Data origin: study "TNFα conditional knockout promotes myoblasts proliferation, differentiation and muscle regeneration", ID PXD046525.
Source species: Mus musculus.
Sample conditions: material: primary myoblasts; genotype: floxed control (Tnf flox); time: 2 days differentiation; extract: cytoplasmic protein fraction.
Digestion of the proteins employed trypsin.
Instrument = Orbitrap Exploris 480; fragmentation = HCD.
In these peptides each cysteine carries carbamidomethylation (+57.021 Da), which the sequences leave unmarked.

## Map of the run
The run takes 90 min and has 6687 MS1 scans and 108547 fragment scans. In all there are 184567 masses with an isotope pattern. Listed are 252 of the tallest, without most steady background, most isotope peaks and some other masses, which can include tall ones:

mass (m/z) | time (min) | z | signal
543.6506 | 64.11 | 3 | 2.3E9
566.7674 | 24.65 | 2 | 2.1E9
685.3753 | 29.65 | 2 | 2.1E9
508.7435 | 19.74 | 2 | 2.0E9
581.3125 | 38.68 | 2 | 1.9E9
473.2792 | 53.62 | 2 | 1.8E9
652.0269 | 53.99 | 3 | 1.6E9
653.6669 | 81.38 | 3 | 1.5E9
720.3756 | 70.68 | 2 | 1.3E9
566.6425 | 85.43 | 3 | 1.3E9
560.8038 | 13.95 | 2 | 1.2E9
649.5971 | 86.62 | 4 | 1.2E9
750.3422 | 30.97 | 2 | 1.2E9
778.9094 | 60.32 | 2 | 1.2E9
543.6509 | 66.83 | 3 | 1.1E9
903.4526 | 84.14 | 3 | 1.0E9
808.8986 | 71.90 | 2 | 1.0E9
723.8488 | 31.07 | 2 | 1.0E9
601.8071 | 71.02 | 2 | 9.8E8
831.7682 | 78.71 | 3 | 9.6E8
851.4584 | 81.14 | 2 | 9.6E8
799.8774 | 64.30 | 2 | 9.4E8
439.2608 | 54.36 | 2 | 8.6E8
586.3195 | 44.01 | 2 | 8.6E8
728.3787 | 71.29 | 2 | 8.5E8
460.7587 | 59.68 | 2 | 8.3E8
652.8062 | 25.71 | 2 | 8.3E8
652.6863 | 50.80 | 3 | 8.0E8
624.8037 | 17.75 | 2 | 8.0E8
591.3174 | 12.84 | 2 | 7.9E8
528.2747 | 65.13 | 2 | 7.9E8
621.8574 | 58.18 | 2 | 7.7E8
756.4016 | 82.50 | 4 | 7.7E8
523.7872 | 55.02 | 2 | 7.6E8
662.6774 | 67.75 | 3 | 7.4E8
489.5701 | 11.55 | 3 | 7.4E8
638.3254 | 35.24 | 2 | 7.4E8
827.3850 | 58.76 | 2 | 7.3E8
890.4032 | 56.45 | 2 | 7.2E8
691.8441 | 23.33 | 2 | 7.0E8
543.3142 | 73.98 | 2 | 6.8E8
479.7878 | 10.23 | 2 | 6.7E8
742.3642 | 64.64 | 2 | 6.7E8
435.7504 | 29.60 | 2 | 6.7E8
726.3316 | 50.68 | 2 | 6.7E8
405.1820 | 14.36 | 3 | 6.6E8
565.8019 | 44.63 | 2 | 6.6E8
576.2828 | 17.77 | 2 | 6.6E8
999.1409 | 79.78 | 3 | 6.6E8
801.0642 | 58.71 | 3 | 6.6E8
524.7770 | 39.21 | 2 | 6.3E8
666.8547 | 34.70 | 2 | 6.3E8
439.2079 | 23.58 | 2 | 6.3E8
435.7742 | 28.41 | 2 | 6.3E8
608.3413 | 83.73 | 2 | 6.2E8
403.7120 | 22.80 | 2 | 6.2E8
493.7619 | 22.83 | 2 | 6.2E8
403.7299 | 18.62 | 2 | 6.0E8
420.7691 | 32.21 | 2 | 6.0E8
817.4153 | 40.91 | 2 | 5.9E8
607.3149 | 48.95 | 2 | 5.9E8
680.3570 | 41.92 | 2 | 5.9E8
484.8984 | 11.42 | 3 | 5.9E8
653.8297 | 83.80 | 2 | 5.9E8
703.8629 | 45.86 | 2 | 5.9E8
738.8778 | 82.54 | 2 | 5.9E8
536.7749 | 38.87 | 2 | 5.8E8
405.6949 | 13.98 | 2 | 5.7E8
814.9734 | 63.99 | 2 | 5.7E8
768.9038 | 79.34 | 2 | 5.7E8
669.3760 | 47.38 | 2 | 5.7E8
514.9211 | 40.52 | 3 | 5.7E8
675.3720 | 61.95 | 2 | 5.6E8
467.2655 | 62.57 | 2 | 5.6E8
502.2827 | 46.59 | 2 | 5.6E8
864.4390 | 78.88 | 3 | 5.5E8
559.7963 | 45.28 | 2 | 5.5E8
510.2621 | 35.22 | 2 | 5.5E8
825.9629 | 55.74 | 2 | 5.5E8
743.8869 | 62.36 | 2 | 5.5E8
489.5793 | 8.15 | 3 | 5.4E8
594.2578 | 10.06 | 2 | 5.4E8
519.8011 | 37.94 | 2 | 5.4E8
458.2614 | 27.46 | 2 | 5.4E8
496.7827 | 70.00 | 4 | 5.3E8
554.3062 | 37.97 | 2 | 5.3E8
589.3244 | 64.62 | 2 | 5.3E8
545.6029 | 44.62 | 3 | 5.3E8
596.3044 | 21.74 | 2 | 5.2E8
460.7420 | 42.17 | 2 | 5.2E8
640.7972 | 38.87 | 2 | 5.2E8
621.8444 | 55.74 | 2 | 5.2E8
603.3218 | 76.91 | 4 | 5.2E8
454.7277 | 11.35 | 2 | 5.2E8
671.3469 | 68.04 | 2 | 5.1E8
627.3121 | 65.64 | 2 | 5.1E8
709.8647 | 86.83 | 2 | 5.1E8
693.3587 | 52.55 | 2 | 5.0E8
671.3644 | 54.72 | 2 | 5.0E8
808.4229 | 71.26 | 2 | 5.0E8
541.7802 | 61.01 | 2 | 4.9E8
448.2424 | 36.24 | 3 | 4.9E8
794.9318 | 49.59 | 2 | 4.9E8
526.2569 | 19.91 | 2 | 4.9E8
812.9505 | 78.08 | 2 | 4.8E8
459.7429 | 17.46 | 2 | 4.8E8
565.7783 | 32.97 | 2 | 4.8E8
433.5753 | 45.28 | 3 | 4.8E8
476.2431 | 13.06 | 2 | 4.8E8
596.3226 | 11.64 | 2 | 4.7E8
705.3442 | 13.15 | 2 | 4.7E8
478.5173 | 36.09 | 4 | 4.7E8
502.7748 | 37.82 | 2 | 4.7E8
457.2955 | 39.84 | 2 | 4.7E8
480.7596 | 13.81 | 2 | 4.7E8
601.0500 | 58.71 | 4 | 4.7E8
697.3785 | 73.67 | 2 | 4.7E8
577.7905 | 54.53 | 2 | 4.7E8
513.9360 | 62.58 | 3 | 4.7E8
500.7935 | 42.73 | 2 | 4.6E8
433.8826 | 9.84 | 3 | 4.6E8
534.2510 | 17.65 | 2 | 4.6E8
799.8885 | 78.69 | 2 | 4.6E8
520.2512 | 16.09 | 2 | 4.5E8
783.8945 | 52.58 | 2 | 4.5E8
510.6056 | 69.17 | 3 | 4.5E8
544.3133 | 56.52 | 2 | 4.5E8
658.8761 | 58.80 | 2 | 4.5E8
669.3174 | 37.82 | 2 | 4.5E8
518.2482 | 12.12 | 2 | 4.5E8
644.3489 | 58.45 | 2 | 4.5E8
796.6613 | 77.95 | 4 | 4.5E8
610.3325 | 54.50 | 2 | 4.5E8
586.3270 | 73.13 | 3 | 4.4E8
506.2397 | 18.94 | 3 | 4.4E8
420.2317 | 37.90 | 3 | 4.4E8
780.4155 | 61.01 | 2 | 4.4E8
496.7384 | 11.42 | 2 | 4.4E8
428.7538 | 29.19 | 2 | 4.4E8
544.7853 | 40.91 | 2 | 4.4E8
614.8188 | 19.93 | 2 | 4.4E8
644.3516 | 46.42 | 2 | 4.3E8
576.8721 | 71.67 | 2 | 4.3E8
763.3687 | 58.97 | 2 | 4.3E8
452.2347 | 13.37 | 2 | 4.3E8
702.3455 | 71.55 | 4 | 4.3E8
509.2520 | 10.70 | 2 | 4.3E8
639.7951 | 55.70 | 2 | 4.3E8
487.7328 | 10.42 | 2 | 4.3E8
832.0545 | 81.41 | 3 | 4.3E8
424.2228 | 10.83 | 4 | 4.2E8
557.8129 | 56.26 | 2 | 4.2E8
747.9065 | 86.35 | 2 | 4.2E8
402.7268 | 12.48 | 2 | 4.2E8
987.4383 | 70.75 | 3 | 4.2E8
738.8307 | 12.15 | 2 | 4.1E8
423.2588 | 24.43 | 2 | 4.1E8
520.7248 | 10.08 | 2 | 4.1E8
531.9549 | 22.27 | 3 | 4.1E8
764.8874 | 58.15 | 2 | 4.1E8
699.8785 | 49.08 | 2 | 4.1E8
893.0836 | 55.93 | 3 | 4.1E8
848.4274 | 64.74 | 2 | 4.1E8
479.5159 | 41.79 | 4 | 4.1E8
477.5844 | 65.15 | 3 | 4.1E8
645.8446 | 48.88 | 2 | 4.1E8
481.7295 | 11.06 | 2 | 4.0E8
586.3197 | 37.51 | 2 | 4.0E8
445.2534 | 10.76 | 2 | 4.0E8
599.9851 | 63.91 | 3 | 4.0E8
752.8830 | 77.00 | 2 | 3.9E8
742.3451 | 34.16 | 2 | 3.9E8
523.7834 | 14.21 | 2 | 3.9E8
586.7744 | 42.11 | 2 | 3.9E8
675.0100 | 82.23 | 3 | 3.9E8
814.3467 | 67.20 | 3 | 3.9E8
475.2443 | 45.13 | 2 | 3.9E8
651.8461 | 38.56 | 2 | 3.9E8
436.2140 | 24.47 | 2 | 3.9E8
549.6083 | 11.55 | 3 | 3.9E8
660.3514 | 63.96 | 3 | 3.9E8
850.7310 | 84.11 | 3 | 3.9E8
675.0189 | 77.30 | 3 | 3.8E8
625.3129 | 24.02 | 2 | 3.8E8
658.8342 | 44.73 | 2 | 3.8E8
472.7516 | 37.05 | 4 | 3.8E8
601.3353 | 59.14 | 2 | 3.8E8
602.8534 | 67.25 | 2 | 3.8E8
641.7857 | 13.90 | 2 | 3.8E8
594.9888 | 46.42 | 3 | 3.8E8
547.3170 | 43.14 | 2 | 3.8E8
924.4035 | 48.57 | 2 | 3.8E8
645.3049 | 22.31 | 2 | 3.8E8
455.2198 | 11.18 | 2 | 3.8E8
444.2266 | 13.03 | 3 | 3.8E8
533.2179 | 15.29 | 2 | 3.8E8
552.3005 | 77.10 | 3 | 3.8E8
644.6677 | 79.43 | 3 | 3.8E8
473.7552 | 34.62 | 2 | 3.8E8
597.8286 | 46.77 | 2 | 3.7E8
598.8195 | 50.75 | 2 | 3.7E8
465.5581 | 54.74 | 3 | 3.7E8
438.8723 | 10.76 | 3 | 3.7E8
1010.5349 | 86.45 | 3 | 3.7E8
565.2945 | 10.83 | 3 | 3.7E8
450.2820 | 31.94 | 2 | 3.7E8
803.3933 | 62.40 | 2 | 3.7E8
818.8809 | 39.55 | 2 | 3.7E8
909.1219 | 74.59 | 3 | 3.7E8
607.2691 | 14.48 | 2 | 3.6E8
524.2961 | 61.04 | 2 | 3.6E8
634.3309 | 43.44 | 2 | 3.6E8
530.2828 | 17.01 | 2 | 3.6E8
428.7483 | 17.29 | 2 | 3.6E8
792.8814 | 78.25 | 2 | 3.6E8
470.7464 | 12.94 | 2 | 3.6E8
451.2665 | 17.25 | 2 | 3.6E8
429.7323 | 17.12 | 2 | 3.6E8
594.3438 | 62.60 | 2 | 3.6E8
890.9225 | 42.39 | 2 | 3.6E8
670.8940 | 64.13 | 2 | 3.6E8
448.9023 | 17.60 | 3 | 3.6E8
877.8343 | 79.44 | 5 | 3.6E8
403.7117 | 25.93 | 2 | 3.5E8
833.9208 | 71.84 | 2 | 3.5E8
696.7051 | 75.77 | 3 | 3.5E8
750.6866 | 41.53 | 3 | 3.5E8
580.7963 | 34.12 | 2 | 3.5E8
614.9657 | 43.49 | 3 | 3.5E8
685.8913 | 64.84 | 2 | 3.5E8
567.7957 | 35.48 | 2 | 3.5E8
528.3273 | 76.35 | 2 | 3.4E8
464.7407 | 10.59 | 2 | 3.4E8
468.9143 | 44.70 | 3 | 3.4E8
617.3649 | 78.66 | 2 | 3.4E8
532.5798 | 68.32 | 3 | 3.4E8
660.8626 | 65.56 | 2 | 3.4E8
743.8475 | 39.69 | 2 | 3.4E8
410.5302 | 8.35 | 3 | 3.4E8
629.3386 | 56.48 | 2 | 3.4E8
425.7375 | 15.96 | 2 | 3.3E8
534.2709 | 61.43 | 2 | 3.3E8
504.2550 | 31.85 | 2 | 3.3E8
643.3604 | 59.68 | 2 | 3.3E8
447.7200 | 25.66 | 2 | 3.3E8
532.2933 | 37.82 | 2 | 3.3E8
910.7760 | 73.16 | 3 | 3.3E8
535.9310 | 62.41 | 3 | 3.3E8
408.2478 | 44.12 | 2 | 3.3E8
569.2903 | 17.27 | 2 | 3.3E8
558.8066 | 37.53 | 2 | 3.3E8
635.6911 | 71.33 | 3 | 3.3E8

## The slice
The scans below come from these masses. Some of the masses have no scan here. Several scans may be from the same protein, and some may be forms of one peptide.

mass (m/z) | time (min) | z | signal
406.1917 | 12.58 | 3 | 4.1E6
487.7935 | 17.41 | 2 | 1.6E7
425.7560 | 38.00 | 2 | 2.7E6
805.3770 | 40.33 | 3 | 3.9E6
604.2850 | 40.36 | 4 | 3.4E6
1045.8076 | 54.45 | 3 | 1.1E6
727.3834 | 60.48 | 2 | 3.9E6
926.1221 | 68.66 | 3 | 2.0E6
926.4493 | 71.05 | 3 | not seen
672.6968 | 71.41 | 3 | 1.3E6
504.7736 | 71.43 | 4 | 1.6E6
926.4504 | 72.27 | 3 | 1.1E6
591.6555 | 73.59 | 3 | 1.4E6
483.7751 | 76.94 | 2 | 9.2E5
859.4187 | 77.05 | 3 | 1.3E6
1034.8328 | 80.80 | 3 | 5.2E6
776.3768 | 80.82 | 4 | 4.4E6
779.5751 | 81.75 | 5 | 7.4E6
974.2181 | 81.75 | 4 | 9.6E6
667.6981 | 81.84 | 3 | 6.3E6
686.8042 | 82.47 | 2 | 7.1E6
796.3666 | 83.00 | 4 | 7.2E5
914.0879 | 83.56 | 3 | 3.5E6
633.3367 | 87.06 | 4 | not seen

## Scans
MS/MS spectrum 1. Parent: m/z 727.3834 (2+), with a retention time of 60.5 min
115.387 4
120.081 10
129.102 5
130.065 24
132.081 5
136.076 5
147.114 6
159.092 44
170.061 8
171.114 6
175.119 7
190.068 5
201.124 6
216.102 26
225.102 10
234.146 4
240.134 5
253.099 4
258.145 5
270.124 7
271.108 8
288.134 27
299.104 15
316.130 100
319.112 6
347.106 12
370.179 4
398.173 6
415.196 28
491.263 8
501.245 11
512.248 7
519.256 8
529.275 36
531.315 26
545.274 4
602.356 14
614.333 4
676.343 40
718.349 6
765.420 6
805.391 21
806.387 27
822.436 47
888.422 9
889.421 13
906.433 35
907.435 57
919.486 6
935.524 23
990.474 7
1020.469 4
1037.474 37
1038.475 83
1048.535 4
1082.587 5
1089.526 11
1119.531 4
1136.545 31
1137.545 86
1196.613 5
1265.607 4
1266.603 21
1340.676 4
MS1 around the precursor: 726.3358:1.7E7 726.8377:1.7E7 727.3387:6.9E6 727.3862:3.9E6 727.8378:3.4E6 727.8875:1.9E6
Interpretation: LGSGGFIGYAPSLSK
Estimated probability: 90%
Assignments: immonium F (120.081); y1-H2O (129.102); immonium Y (136.076); y1 (147.114); b2 (171.114); y2 (234.146); b3-H2O (240.134); b3 (258.145); a6 (491.263); b6-H2O (501.245); b6 (519.256); y5 (531.315); y6 (602.356); b7-H2O (614.333); y7 (765.420); y8 (822.436); y9 (935.524); y10 (1082.587); b12-H2O (1089.526); y12 (1196.613); y14 (1340.676)

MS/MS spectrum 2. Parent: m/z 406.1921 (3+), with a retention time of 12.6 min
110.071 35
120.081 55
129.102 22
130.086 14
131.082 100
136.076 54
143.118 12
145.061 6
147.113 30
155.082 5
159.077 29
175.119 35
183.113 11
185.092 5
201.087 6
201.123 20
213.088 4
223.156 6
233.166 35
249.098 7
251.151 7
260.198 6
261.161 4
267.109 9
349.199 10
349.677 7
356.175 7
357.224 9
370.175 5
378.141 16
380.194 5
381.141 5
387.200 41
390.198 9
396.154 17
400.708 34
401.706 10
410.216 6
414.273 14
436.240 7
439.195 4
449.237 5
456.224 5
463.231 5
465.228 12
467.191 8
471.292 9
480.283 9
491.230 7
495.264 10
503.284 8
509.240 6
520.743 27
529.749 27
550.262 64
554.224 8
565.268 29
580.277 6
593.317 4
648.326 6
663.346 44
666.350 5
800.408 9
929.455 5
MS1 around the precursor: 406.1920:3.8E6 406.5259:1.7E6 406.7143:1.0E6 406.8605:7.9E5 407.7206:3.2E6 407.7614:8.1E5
Interpretation: SAEEHIYPDR
Estimated probability: 99%
Assignments: immonium H (110.071); a2 (131.082); immonium Y (136.076); b2 (159.077); y1 (175.119); internal PD-CO (185.092); internal AE (201.087); internal PD (213.088); internal HI-CO (223.156); internal EH-H2O (249.098); internal HI (251.151); internal EH (267.109); y3-NH3 (370.175); internal EEH-H2O (378.141); internal EHI (380.194); y3 (387.200); internal EEH (396.154); y6++ (400.708); y7-H2O++ (456.224); y7++ (465.228); internal AEEH (467.191); internal EEHI (509.240); y8-H2O++ (520.743); y8++ (529.749); y4 (550.262); b5 (554.224); y9++ (565.268); y5 (663.346); y6 (800.408); y7 (929.455)

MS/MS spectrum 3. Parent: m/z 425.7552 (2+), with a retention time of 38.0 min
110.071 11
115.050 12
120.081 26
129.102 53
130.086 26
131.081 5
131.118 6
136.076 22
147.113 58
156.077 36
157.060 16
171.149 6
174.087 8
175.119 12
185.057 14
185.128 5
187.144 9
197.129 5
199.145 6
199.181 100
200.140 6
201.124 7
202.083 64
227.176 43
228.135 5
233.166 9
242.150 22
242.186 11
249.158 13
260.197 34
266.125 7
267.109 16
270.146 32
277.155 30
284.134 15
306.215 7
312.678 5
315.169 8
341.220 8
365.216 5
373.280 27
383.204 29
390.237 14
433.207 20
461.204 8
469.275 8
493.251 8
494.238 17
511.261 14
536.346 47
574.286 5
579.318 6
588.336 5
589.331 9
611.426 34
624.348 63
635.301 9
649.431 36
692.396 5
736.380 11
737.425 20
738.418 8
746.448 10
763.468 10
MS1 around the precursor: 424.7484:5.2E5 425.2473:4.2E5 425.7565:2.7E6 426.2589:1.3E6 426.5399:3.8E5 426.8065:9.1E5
Interpretation: SNIYLIK
Estimated probability: 99%
Assignments: y1-H2O (129.102); y1-NH3 (130.086); immonium Y (136.076); y1 (147.113); a2 (174.087); b2-NH3 (185.057); b2 (202.083); y2-H2O (242.186); y2 (260.197); b3 (315.169); y3 (373.280); internal IYL (390.237); b4-NH3 (461.204); y4 (536.346); b5-NH3 (574.286); y5 (649.431); y6-NH3 (746.448); y6 (763.468)

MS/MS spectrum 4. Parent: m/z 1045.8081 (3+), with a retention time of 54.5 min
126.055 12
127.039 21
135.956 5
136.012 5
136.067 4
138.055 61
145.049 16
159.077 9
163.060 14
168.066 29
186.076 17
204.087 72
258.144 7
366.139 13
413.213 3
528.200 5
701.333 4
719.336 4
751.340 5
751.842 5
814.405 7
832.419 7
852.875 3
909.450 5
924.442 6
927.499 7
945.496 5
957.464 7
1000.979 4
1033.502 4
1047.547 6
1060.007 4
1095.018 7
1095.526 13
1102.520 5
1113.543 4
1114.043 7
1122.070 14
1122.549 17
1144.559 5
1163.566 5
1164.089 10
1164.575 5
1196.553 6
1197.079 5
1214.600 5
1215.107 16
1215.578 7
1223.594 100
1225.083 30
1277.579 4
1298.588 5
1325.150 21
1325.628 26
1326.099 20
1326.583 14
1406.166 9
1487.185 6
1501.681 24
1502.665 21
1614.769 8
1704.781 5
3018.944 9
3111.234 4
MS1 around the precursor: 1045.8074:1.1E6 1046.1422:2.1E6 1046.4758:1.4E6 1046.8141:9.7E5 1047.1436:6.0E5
Interpretation: SAVSTSWLLPYN[Glycan:HexNAc2Hex3]HTWSHEK
Estimated probability: 90%
Assignments: ox HexNAc fragment (138.055); b2 (159.077); ox HexNAc-2H2O (168.066); ox HexNAc-H2O (186.076); ox HexNAc (204.087); b3 (258.144); ox HexHexNAc (366.139); y3 (413.213); b7 (719.336); b8-H2O (814.405); b8 (832.419); b9-H2O (927.499); b9 (945.496); Y1++ (1223.594); y10 (1298.588); Y4++ (1487.185)

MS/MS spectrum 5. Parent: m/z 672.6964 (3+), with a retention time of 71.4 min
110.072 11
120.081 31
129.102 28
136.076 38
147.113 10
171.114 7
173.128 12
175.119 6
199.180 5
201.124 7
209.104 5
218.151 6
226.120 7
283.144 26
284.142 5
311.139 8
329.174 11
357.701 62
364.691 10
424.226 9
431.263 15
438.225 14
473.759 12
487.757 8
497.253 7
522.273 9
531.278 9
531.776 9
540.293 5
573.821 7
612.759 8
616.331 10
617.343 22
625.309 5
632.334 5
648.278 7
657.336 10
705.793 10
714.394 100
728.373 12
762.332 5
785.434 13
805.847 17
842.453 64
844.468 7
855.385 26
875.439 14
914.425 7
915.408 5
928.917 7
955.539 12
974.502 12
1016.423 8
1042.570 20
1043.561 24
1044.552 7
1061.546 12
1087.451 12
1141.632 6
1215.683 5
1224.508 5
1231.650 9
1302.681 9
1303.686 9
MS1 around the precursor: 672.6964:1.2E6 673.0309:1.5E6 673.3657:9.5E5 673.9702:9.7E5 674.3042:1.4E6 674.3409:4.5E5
Interpretation: DKYIHAFVSLGAPWGGVAK
Estimated probability: 99%
Assignments: immonium H (110.072); immonium F (120.081); y1-H2O (129.102); immonium Y (136.076); y1 (147.113); internal LG (171.114); y2-NH3 (201.124); internal HA (209.104); y2 (218.151); b2-H2O (226.120); internal PW (284.142); b5++ (329.174); y7++ (357.701); b6++ (364.691); y5 (431.263); b7++ (438.225); b8++ (487.757); internal PWGGV (497.253); b9-H2O++ (522.273); b9++ (531.278); b9++ iso1 (531.776); b11++ (616.331); y6 (617.343); b5 (657.336); y7 (714.394); b6 (728.373); y8 (785.434); y9 (842.453); b7 (875.439); y10 (955.539); b8 (974.502); y11 (1042.570); b9 (1061.546); y12 (1141.632); b11 (1231.650); b12 (1302.681); b12 iso1 (1303.686)

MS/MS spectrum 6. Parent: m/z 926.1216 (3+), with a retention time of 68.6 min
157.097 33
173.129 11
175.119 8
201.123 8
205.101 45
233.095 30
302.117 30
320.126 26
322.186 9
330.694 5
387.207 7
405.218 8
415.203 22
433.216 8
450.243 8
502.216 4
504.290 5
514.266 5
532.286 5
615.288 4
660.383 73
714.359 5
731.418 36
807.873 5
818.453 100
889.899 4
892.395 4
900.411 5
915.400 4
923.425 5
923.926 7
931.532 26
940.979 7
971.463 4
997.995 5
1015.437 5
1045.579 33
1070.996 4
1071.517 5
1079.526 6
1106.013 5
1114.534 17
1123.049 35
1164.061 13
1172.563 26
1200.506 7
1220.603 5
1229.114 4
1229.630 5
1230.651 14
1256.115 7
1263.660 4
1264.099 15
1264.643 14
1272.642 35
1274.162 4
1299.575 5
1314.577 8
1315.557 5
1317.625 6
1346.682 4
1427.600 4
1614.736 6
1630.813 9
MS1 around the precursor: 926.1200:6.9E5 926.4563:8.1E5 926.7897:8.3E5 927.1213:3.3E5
Interpretation: TMSIVSYNHLGNNDGQNLSAPLQFR
Estimated probability: 99%
Assignments: internal SI-CO (173.129); y1 (175.119); internal SI (201.123); a2 (205.101); b2 (233.095); b3-H2O (302.117); b3 (320.126); y2 (322.186); y5++ (330.694); a4 (405.218); b4-H2O (415.203); b4 (433.216); y3 (450.243); b5-H2O (514.266); b5 (532.286); y5 (660.383); y6 (731.418); y7 (818.453); b17++ (923.425); b17++ iso1 (923.926); y8 (931.532); y17++ (940.979); y18++ (997.995); y9 (1045.579); y19-NH3++ (1070.996); y19++ (1079.526); y20-NH3++ (1114.534); y20++ (1123.049); b22++ (1164.061); y21++ (1172.563); y22-NH3++ (1220.603); y22++ (1229.114); y11 (1230.651); y23-NH3++ (1264.099); y23++ (1272.642); b12 (1317.625); y15 (1630.813)

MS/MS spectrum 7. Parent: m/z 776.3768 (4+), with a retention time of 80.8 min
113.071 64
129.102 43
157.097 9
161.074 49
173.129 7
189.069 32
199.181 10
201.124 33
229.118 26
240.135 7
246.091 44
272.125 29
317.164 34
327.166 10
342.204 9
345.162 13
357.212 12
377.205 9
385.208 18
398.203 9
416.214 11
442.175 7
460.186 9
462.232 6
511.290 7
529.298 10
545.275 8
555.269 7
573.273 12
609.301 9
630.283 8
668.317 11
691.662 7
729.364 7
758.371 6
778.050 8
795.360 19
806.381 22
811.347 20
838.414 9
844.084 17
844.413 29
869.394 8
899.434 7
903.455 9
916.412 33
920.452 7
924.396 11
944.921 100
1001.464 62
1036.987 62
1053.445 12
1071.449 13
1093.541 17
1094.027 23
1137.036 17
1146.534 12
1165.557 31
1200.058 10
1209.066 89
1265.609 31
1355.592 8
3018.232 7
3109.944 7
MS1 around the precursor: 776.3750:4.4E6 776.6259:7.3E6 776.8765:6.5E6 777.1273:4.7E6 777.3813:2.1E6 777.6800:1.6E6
Interpretation: GMGVDIISGSLALGPIHEFHSDEFSETEK
Estimated probability: 99%
Assignments: y1-H2O (129.102); internal GV (157.097); a2 (161.074); internal IS-CO (173.129); b2 (189.069); internal IS (201.124); internal DI (229.118); b3 (246.091); internal GVD (272.125); a4 (317.164); internal DII (342.204); b4 (345.162); y3 (377.205); internal GVDI (385.208); b5-H2O (442.175); b5 (460.186); a6 (545.275); b6-H2O (555.269); b6 (573.273); y16+++ (630.283); y18+++ (691.662); y19+++ (729.364); y20+++ (758.371); y22+++ (806.381); y13++ (811.347); y23+++ (844.084); y23+++ iso1 (844.413); y7 (869.394); b10-H2O (899.434); y15++ (916.412); y16++ (944.921); y17++ (1001.464); y18++ (1036.987); y9-H2O (1053.445); y9 (1071.449); y19++ (1093.541); y20++ (1137.036); y21++ (1165.557); y22-H2O++ (1200.058); y22++ (1209.066); y23++ (1265.609); y11 (1355.592)

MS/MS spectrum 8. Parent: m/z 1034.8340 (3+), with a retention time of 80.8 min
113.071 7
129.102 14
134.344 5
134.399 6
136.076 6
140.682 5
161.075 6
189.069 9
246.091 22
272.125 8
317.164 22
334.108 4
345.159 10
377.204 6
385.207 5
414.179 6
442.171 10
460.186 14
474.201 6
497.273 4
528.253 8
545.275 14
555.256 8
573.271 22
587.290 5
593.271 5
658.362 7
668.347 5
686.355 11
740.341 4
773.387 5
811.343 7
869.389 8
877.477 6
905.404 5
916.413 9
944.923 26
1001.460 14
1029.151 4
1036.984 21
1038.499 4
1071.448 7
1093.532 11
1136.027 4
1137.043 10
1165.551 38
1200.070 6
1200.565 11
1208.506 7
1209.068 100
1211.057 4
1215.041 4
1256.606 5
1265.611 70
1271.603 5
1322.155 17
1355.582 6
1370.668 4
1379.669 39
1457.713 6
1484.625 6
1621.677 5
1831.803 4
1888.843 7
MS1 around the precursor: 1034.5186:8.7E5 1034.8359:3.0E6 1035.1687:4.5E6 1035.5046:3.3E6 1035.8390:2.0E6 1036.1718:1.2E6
The same neutral mass as scan 7, at another charge and at about the same time. The peaks in common include that scan's y16++, y17++, y18++, y19++, y20++, y21++, y22++ and y23++.
Interpretation: GMGVDIISGSLALGPIHEFHSDEFSETEK
Estimated probability: 99%
Assignments: y1-H2O (129.102); a2 (161.075); b2 (189.069); b3 (246.091); internal GVD (272.125); a4 (317.164); b4 (345.159); y3 (377.204); internal GVDI (385.207); internal HEF (414.179); b5 (460.186); a6 (545.275); b6-H2O (555.256); b6 (573.271); a7 (658.362); b7-H2O (668.347); b7 (686.355); y6 (740.341); b8 (773.387); y13++ (811.343); y7 (869.389); y15++ (916.413); y16++ (944.923); y17++ (1001.460); p-NH3+++ (1029.151); y18++ (1036.984); y9 (1071.448); y19++ (1093.532); y20++ (1137.043); y21++ (1165.551); y22-H2O++ (1200.070); y22-NH3++ (1200.565); y10 (1208.506); y22++ (1209.068); y23-H2O++ (1256.606); y23++ (1265.611); y24++ (1322.155); y11 (1355.582); y25-H2O++ (1370.668); y25++ (1379.669); y27++ (1457.713); y12 (1484.625); y13 (1621.677); y15 (1831.803); y16 (1888.843)

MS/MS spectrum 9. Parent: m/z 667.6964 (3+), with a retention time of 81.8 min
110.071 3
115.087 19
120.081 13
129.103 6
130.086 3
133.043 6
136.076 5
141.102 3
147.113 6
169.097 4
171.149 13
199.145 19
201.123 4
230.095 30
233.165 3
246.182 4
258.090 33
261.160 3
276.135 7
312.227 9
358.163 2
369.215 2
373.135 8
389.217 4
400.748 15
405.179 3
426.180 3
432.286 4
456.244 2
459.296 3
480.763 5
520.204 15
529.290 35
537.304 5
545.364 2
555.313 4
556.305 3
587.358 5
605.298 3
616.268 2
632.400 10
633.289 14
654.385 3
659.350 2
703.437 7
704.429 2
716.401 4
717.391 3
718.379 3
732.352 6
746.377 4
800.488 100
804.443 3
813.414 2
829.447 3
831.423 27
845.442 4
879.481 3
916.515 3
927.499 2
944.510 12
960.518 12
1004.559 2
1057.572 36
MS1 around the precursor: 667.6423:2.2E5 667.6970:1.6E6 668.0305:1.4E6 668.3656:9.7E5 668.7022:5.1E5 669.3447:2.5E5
Interpretation: VVIFQEDIPCPASLSVVK
Estimated probability: 99%
Assignments: immonium F (120.081); y1-H2O (129.103); y1-NH3 (130.086); immonium C(cam) (133.043); internal PA-CO (141.102); y1 (147.113); internal PA (169.097); a2 (171.149); b2 (199.145); internal SL (201.123); internal PC-CO (230.095); internal IF-CO (233.165); y2 (246.182); internal PC (258.090); internal IF (261.160); internal FQ (276.135); b3 (312.227); internal EDI (358.163); internal PASL (369.215); internal QED (373.135); internal IFQ (389.217); y8++ (400.748); internal FQE (405.179); internal PCPA (426.180); y4 (432.286); internal PASLS (456.244); b4 (459.296); y9++ (480.763); internal FQED (520.204); y10++ (529.290); y5 (545.364); internal PASLSV (555.313); b5 (587.358); y6 (632.400); y7 (703.437); b6 (716.401); y8 (800.488); b7-H2O (813.414); b7 (831.423); y15++ (845.442); a8 (916.515); b8 (944.510); y9 (960.518); y10 (1057.572)

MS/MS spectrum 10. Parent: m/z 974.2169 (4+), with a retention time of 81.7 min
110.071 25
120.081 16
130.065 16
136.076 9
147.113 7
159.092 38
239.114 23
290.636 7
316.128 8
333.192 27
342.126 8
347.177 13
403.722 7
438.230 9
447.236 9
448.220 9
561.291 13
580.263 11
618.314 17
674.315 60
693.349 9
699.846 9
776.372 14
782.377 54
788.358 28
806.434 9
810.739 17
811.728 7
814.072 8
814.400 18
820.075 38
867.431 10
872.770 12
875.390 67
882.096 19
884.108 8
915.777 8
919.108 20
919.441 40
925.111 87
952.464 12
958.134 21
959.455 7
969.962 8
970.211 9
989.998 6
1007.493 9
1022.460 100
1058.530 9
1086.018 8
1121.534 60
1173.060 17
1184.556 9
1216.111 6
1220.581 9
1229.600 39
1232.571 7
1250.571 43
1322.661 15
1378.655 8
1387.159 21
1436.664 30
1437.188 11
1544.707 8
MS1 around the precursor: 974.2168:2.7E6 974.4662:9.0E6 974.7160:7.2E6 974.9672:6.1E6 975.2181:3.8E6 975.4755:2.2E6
Interpretation: HTFGHLLSLDNYQTTHLHNDLWEVFSNPEDWK
Estimated probability: 99%
Assignments: immonium H (110.071); immonium F (120.081); immonium Y (136.076); y1 (147.113); immonium W (159.092); b2 (239.114); b5++ (290.636); internal WE (316.128); y2 (333.192); b6++ (347.177); b7++ (403.722); b8-H2O++ (438.230); b8++ (447.236); y3 (448.220); b10++ (561.291); b5 (580.263); b11++ (618.314); y5 (674.315); b6 (693.349); b12++ (699.846); b20+++ (782.377); y6 (788.358); b7 (806.434); b14++ (814.400); b21+++ (820.075); y7 (875.390); b22+++ (882.096); b23+++ (925.111); b24+++ (958.134); p-NH3++++ (969.962); p-NH3++++ iso1 (970.211); b17++ (989.998); y8 (1022.460); b18++ (1058.530); y9 (1121.534); b20++ (1173.060); y19++ (1184.556); b21++ (1229.600); y10-H2O (1232.571); y10 (1250.571); b23-NH3++ (1378.655); b23++ (1387.159); y11 (1436.664); y25++ (1544.707)

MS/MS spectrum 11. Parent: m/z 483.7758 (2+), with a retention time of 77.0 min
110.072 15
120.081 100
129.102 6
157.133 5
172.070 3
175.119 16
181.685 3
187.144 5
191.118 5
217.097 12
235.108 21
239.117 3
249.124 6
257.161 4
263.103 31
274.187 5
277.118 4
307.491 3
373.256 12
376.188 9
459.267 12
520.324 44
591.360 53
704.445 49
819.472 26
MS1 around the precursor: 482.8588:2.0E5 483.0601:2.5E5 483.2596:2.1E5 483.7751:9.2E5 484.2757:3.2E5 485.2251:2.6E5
Interpretation: FDLAFVVR
Estimated probability: 99%
Assignments: immonium F (120.081); y1 (175.119); a2 (235.108); y2-NH3 (257.161); b2 (263.103); y2 (274.187); y3 (373.256); b3 (376.188); y4 (520.324); y5 (591.360); y6 (704.445); y7 (819.472)

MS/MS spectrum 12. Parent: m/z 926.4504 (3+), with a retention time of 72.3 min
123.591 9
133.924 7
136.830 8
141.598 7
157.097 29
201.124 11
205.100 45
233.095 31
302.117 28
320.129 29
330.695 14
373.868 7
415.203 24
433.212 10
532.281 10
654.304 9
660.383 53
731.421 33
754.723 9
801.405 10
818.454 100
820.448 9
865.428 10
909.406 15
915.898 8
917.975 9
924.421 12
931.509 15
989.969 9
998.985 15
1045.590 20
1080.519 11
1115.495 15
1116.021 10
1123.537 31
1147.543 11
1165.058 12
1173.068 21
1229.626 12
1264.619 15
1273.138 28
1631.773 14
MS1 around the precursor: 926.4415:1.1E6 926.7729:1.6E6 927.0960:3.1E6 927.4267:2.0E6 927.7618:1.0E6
Interpretation: TMSIVSYNHLGNN[Deamidated]DGQNLSAPLQFR
Estimated probability: 30%
Alternatives: TMSIVSYNHLGN[Deamidated]NDGQNLSAPLQFR 30%; TMSIVSYN[Deamidated]HLGNNDGQNLSAPLQFR 25%
The site of the modification is ambiguous.
Assignments, taking the likeliest candidate: internal SI (201.124); a2 (205.100); b2 (233.095); b3-H2O (302.117); b3 (320.129); y5++ (330.695); b4-H2O (415.203); b4 (433.212); b5 (532.281); y5 (660.383); y6 (731.421); y7 (818.454); y18-NH3++ (989.969); y9 (1045.590); y20++ (1123.537); y21++ (1173.068); y23-NH3++ (1264.619); y23++ (1273.138); y15 (1631.773)

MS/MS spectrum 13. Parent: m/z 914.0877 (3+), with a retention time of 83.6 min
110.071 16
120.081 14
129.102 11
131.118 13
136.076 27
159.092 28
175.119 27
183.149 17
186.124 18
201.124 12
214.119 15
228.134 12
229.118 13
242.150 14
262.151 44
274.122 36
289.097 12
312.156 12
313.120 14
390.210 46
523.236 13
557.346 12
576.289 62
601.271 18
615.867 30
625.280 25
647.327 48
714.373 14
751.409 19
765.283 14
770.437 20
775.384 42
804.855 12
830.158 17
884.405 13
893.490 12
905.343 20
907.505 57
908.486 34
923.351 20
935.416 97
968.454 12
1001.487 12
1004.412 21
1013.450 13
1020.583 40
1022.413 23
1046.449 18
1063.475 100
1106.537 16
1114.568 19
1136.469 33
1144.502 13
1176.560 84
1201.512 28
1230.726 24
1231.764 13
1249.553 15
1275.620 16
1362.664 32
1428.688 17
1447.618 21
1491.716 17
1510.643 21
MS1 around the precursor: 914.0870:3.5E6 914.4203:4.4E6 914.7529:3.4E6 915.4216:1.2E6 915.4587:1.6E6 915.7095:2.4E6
Interpretation: ICFGDGDGTVNLESVLQCQAWQSR
Estimated probability: 99%
Assignments: immonium F (120.081); immonium W (159.092); y1 (175.119); internal VN-CO (186.124); internal TV (201.124); internal VN (214.119); internal NL (228.134); internal LQ (242.150); y2 (262.151); b2 (274.122); internal QC (289.097); y3 (390.210); y8-H2O++ (523.236); y4 (576.289); y5 (647.327); b7 (765.283); y6 (775.384); b9-H2O (905.343); b9 (923.351); y7 (935.416); b10-H2O (1004.412); y8-NH3 (1046.449); y8 (1063.475); b11 (1136.469); y9 (1176.560); b12 (1249.553); y10 (1275.620); y11 (1362.664); b14-H2O (1447.618); y12 (1491.716)

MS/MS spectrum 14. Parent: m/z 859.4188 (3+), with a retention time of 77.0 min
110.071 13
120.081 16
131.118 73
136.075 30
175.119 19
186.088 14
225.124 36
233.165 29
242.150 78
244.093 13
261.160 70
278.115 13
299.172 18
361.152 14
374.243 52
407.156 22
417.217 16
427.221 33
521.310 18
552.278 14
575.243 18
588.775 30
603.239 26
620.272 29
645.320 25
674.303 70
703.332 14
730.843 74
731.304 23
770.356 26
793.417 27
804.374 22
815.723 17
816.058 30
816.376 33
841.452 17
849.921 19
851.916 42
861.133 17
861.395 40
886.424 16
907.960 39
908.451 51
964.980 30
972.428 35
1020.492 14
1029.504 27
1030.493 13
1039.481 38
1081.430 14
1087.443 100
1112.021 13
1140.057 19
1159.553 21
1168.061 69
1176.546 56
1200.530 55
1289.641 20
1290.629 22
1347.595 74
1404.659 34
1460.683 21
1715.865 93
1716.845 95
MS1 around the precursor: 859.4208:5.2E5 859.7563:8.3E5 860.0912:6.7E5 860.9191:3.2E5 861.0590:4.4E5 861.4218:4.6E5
Interpretation: IQGGYENVPTIDIHMN[Deamidated]QITFER
Estimated probability: 98%
Assignments: immonium H (110.071); immonium F (120.081); immonium Y (136.075); y1 (175.119); b2-NH3 (225.124); b2 (242.150); internal GGY (278.115); b3 (299.172); internal YEN (407.156); internal PTID (427.221); y4 (552.278); y9++ (588.775); y10++ (645.320); y6 (793.417); y14-NH3++ (849.921); y15++ (907.960); y7 (908.451); y16++ (964.980); y17-H2O++ (1020.492); y17++ (1029.504); y8 (1039.481); y20-NH3++ (1159.553); y20++ (1168.061); y9 (1176.546); y10 (1289.641); y11 (1404.659); y14 (1715.865)

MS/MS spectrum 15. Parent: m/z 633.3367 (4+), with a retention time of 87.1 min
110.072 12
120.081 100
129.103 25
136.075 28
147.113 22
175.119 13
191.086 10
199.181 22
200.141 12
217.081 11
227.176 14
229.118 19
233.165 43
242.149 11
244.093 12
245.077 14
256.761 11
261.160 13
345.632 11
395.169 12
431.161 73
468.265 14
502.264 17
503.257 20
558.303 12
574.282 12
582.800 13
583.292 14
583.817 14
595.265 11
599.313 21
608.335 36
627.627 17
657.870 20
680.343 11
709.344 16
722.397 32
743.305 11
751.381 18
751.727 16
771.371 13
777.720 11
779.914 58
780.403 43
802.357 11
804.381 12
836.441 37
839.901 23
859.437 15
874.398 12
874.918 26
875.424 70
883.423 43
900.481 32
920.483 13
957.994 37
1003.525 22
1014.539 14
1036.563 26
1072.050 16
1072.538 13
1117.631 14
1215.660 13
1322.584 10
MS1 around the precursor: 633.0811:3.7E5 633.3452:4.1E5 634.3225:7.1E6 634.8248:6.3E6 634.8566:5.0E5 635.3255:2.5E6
Interpretation: IFQNLDGALDEVVLKFEMGHVR
Estimated probability: 99%
Assignments: immonium H (110.072); immonium F (120.081); y1 (175.119); internal DE-CO (217.081); internal LD (229.118); a2 (233.165); internal GAL (242.149); internal DGA (244.093); internal DE (245.077); b2 (261.160); y4 (468.265); y8++ (502.264); b4 (503.257); y5 (599.313); y10++ (608.335); y11++ (657.870); y12++ (722.397); b7-NH3 (771.371); y13++ (779.914); y14++ (836.441); b8 (859.437); y7 (875.424); y16++ (900.481); y17++ (957.994); y8 (1003.525); y18++ (1014.539); y10 (1215.660)

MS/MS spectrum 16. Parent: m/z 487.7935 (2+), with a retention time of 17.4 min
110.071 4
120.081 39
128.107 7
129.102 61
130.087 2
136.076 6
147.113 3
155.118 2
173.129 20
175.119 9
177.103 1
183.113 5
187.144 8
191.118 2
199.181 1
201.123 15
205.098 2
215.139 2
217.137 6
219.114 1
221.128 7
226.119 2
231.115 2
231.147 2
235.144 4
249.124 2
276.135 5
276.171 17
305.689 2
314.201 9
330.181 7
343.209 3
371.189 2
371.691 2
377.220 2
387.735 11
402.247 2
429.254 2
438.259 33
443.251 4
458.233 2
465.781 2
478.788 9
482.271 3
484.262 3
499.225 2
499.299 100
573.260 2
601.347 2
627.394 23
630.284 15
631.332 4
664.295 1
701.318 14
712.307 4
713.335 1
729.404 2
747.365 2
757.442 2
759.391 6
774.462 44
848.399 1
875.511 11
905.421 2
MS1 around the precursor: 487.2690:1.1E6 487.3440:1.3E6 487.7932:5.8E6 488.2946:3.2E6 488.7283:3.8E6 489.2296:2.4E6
Interpretation: VTFKPQVR
Estimated probability: 99%
Assignments: immonium F (120.081); a2 (173.129); y1 (175.119); b2-H2O (183.113); b2 (201.123); internal TF-CO (221.128); internal PQ (226.119); internal TF (249.124); internal FK (276.171); y5-NH3++ (305.689); y5++ (314.201); b3-H2O (330.181); internal TFK (377.220); y6++ (387.735); y3 (402.247); y7-H2O++ (429.254); y7++ (438.259); p-H2O++ (478.788); y4-NH3 (482.271); y4 (499.299); y5 (627.394); y6-NH3 (757.442); y6 (774.462); y7 (875.511)

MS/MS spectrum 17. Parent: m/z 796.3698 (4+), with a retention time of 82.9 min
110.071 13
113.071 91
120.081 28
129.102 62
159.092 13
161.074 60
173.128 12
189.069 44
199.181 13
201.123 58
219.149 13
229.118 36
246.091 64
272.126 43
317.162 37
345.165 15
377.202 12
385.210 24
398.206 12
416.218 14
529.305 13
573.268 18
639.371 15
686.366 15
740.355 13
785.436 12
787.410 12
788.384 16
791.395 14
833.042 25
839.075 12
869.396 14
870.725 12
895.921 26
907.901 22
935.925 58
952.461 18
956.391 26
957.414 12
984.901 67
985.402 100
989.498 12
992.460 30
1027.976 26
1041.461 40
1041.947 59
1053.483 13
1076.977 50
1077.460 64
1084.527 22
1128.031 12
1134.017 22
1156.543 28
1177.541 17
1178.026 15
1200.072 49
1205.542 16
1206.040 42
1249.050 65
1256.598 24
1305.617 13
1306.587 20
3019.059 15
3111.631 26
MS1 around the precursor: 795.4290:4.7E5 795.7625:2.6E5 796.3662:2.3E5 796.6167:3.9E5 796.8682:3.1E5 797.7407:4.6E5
Against scan 8, this peptide measures about 79.97 Da heavier. The peaks in common include scan 8's b2, b3, b4, b6, b7, y3, y6 and y7. Moved by the same mass, divided by the ion's charge: that scan's y15++ to 956.391, y16++ to 984.901, y17++ to 1041.461, y18++ to 1076.977, y21++ to 1205.542.
Interpretation: GMGVDIISGSLALGPIHEFHS[Phospho]DEFSETEK
Estimated probability: 90%
Assignments: immonium H (110.071); immonium F (120.081); y1-H2O (129.102); a2 (161.074); internal IS-CO (173.128); b2 (189.069); internal IS (201.123); internal DI (229.118); b3 (246.091); internal GVD (272.126); b4 (345.165); y3 (377.202); internal GVDI (385.210); b6 (573.268); b7 (686.366); y6 (740.355); y22+++ (833.042); y7 (869.396); y23+++ (870.725); y16-H3PO4++ (935.925); y15++ (956.391); y16++ (984.901); y16++ iso1 (985.402); y17-H3PO4++ (992.460); y18-H3PO4++ (1027.976); y17++ (1041.461); y18++ (1076.977); y19-H3PO4++ (1084.527); y20-H3PO4++ (1128.031); y21-H3PO4++ (1156.543); y22-H3PO4++ (1200.072); y21++ (1205.542); y21++ iso1 (1206.040); y22++ (1249.050); y23-H3PO4++ (1256.598); y23++ (1305.617)

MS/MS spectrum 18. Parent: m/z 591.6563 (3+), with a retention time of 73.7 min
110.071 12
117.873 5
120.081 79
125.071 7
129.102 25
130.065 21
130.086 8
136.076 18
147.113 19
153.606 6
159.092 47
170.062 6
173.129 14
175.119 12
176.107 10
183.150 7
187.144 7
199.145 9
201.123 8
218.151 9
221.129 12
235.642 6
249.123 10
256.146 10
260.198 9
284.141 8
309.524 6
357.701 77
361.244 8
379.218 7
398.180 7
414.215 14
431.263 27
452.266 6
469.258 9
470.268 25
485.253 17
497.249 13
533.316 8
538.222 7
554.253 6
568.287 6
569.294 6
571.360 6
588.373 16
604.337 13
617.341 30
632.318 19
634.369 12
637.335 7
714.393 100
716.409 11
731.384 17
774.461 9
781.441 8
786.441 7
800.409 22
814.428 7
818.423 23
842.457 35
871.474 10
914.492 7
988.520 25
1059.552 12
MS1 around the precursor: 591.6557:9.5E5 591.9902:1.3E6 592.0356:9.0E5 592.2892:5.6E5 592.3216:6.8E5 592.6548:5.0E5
Relative to scan 5, this peptide measures about 243.12 Da lighter. Recurring here: that scan's y1, y2, y5, y6, y7, y7++ and y9. Shifted by that mass: that scan's b5 to 414.215 (b3 here), b6 to 485.253 (b4 here), b7 to 632.318 (b5 here), b8 to 731.384 (b6 here), b9 to 818.423 (b7 here).
Interpretation: YIHAFVSLGAPWGGVAK
Estimated probability: 99%
Assignments: immonium H (110.071); immonium F (120.081); y1-H2O (129.102); y1-NH3 (130.086); immonium Y (136.076); y1 (147.113); immonium W (159.092); y2-NH3 (201.123); y2 (218.151); internal PW-CO (256.146); internal PW (284.141); y7++ (357.701); internal PWGG (398.180); b3 (414.215); y5 (431.263); internal IHAF (469.258); b4 (485.253); internal PWGGV (497.249); internal PWGGVA (568.287); y6 (617.341); b5 (632.318); y7 (714.393); b6 (731.384); b7-H2O (800.409); b7 (818.423); y9 (842.457); b9 (988.520); b10 (1059.552)

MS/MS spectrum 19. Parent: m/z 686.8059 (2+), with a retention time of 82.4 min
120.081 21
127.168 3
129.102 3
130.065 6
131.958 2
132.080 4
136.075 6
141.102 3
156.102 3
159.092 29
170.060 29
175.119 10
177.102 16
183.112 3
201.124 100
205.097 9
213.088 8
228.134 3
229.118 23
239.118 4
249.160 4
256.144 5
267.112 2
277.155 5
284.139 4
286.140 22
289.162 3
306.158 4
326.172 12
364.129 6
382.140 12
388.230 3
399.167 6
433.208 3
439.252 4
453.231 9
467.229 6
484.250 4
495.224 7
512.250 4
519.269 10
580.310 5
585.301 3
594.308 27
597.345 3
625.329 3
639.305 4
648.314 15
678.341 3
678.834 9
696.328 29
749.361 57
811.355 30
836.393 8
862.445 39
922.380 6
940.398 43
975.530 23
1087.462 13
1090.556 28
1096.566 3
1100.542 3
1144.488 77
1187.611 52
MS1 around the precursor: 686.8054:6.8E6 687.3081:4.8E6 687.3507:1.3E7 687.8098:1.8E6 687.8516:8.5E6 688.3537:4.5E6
Interpretation: DIGFEDGWFMR
Estimated probability: 99%
Assignments: immonium F (120.081); immonium W (159.092); y1 (175.119); internal GF-CO (177.102); a2 (201.124); internal GF (205.097); b2 (229.118); b3 (286.140); y2 (306.158); b4 (433.208); y3 (453.231); y4 (639.305); y5 (696.328); y6 (811.355); y7-H2O (922.380); y7 (940.398); y8 (1087.462); y9 (1144.488)
Probable second peptide in the scan: WPDLLTEMVNR, charge 2, m/z 687.35; its peaks: b2 (284.139); y2 (289.162); y3 (388.230); b3 (399.167); b4 (512.250); y4 (519.269); b5 (625.329); y5 (648.314); y6 (749.361); y7 (862.445); y8 (975.530); y9 (1090.556); y10 (1187.611)

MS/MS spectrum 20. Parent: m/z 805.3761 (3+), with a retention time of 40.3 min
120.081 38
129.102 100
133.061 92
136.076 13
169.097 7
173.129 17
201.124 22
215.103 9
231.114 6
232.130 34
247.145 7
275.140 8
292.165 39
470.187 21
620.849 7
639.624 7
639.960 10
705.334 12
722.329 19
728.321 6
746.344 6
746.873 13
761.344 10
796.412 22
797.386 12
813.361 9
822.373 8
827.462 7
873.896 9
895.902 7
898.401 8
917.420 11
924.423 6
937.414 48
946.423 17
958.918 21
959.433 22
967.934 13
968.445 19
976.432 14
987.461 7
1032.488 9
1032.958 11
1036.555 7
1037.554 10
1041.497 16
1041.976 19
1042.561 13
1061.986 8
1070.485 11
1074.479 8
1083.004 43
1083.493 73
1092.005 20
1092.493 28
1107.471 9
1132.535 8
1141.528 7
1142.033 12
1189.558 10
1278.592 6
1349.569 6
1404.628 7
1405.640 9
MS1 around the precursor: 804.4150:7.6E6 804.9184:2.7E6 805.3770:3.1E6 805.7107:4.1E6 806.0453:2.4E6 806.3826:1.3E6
Interpretation: YKPDEQPSLMPHHDASTFTVN
Estimated probability: 90%
Assignments: immonium F (120.081); y1 (133.061); immonium Y (136.076); internal SL-CO (173.129); internal SL (201.124); y2-NH3 (215.103); y2 (232.130); b2-NH3 (275.140); b2 (292.165); internal PDEQ (470.187); y7-NH3 (722.329); b6 (761.344); b15++ (873.896); b16++ (917.420); b17-H2O++ (958.918); b17-NH3++ (959.433); b17++ (967.934); b18-NH3++ (1032.958); b9-NH3 (1041.497); y19++ (1061.986); b19-H2O++ (1083.004); b19-NH3++ (1083.493); b19++ (1092.005); b20-H2O++ (1132.535); b20++ (1141.528); b20++ iso1 (1142.033); b10 (1189.558); b12-H2O (1405.640)

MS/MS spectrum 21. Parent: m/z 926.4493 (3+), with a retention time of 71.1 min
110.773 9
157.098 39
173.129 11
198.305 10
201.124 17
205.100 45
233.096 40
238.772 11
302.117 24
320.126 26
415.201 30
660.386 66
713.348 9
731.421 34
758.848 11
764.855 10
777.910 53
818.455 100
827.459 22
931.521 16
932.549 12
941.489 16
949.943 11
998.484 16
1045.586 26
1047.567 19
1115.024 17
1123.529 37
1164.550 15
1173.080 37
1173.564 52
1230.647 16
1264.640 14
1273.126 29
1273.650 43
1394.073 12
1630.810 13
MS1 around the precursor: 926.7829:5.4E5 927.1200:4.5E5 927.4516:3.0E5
Compared with scan 6, this peptide measures about 0.98 Da heavier. Recurring here: that scan's b3, y5, y6, y7, y8, y9, y11 and y15. Shifted by that mass, divided by the ion's charge: that scan's b22++ to 1164.550, y18++ to 998.484, y20++ to 1123.529, y21++ to 1173.080, y23++ to 1273.126.
Interpretation: TMSIVSYN[Deamidated]HLGNNDGQNLSAPLQFR
Estimated probability: 70%
Alternatives: TMSIVSYNHLGN[Deamidated]NDGQNLSAPLQFR 15%; TMSIVSYNHLGNN[Deamidated]DGQNLSAPLQFR 10%
The site of the modification is ambiguous.
Assignments, taking the likeliest candidate: internal SI-CO (173.129); internal SI (201.124); a2 (205.100); b2 (233.096); b3-H2O (302.117); b3 (320.126); b4-H2O (415.201); y5 (660.386); y6 (731.421); y7 (818.455); y8 (931.521); y18++ (998.484); y9 (1045.586); y20-NH3++ (1115.024); y20++ (1123.529); b22++ (1164.550); y21++ (1173.080); y11 (1230.647); y23++ (1273.126); y15 (1630.810)

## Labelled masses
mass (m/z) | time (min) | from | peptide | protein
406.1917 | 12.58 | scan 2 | SAEEHIYPDR | Plod1
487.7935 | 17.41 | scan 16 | VTFKPQVR | Cavin4
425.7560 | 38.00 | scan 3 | SNIYLIK | Plod1
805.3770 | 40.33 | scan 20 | YKPDEQPSLMPHHDASTFTVN | Plod1
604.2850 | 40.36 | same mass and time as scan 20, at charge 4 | YKPDEQPSLMPHHDASTFTVN | Plod1
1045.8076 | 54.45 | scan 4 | SAVSTSWLLPYN[Glycan:HexNAc2Hex3]HTWSHEK | Pla2g15
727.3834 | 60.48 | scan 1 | LGSGGFIGYAPSLSK | Plod1
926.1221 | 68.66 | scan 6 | TMSIVSYNHLGNNDGQNLSAPLQFR | Isyna1
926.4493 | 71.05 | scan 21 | TMSIVSYN[Deamidated]HLGNNDGQNLSAPLQFR (site uncertain) | Isyna1
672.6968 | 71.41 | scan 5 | DKYIHAFVSLGAPWGGVAK | Pla2g15
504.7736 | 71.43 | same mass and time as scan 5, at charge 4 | DKYIHAFVSLGAPWGGVAK | Pla2g15
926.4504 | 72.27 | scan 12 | TMSIVSYNHLGNN[Deamidated]DGQNLSAPLQFR (site uncertain) | Isyna1
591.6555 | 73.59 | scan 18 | YIHAFVSLGAPWGGVAK | Pla2g15
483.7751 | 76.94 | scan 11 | FDLAFVVR | Plod1
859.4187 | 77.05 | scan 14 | IQGGYENVPTIDIHMN[Deamidated]QITFER | Plod1
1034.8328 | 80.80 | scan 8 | GMGVDIISGSLALGPIHEFHSDEFSETEK | Cavin4
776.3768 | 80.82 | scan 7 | GMGVDIISGSLALGPIHEFHSDEFSETEK | Cavin4
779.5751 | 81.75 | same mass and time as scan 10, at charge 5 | HTFGHLLSLDNYQTTHLHNDLWEVFSNPEDWK | Plod1
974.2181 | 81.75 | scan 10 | HTFGHLLSLDNYQTTHLHNDLWEVFSNPEDWK | Plod1
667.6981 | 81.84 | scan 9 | VVIFQEDIPCPASLSVVK | Cavin4
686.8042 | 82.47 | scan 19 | DIGFEDGWFMR | Pla2g15
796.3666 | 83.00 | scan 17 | GMGVDIISGSLALGPIHEFHS[Phospho]DEFSETEK | Cavin4
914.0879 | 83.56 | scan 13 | ICFGDGDGTVNLESVLQCQAWQSR | Pla2g15
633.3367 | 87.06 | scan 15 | IFQNLDGALDEVVLKFEMGHVR | Plod1

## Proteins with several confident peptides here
- Scans 1, 2, 3, 10, 11, 14, 15 and 20: 8 peptides of Procollagen-lysine,2-oxoglutarate 5-dioxygenase 1 (Plod1, Q9R0E2). These scans cover residues 128-137, 153-167, 207-228, 453-459, 501-532, 590-611 and 638-666 of its 728 residues.
- Scans 4, 5, 13, 18 and 19: 5 peptides of Lysosomal phospholipase A and acyltransferase (Pla2g15, Q8VEB4). These scans cover residues 217-235, 262-280, 301-311 and 354-377 of its 412 residues.
- Scans 7, 8, 9, 16 and 17: 3 peptides of Caveolae-associated protein 4 (Cavin4, A2AMM0). These scans cover residues 132-149, 289-317 and 340-347 of its 362 residues.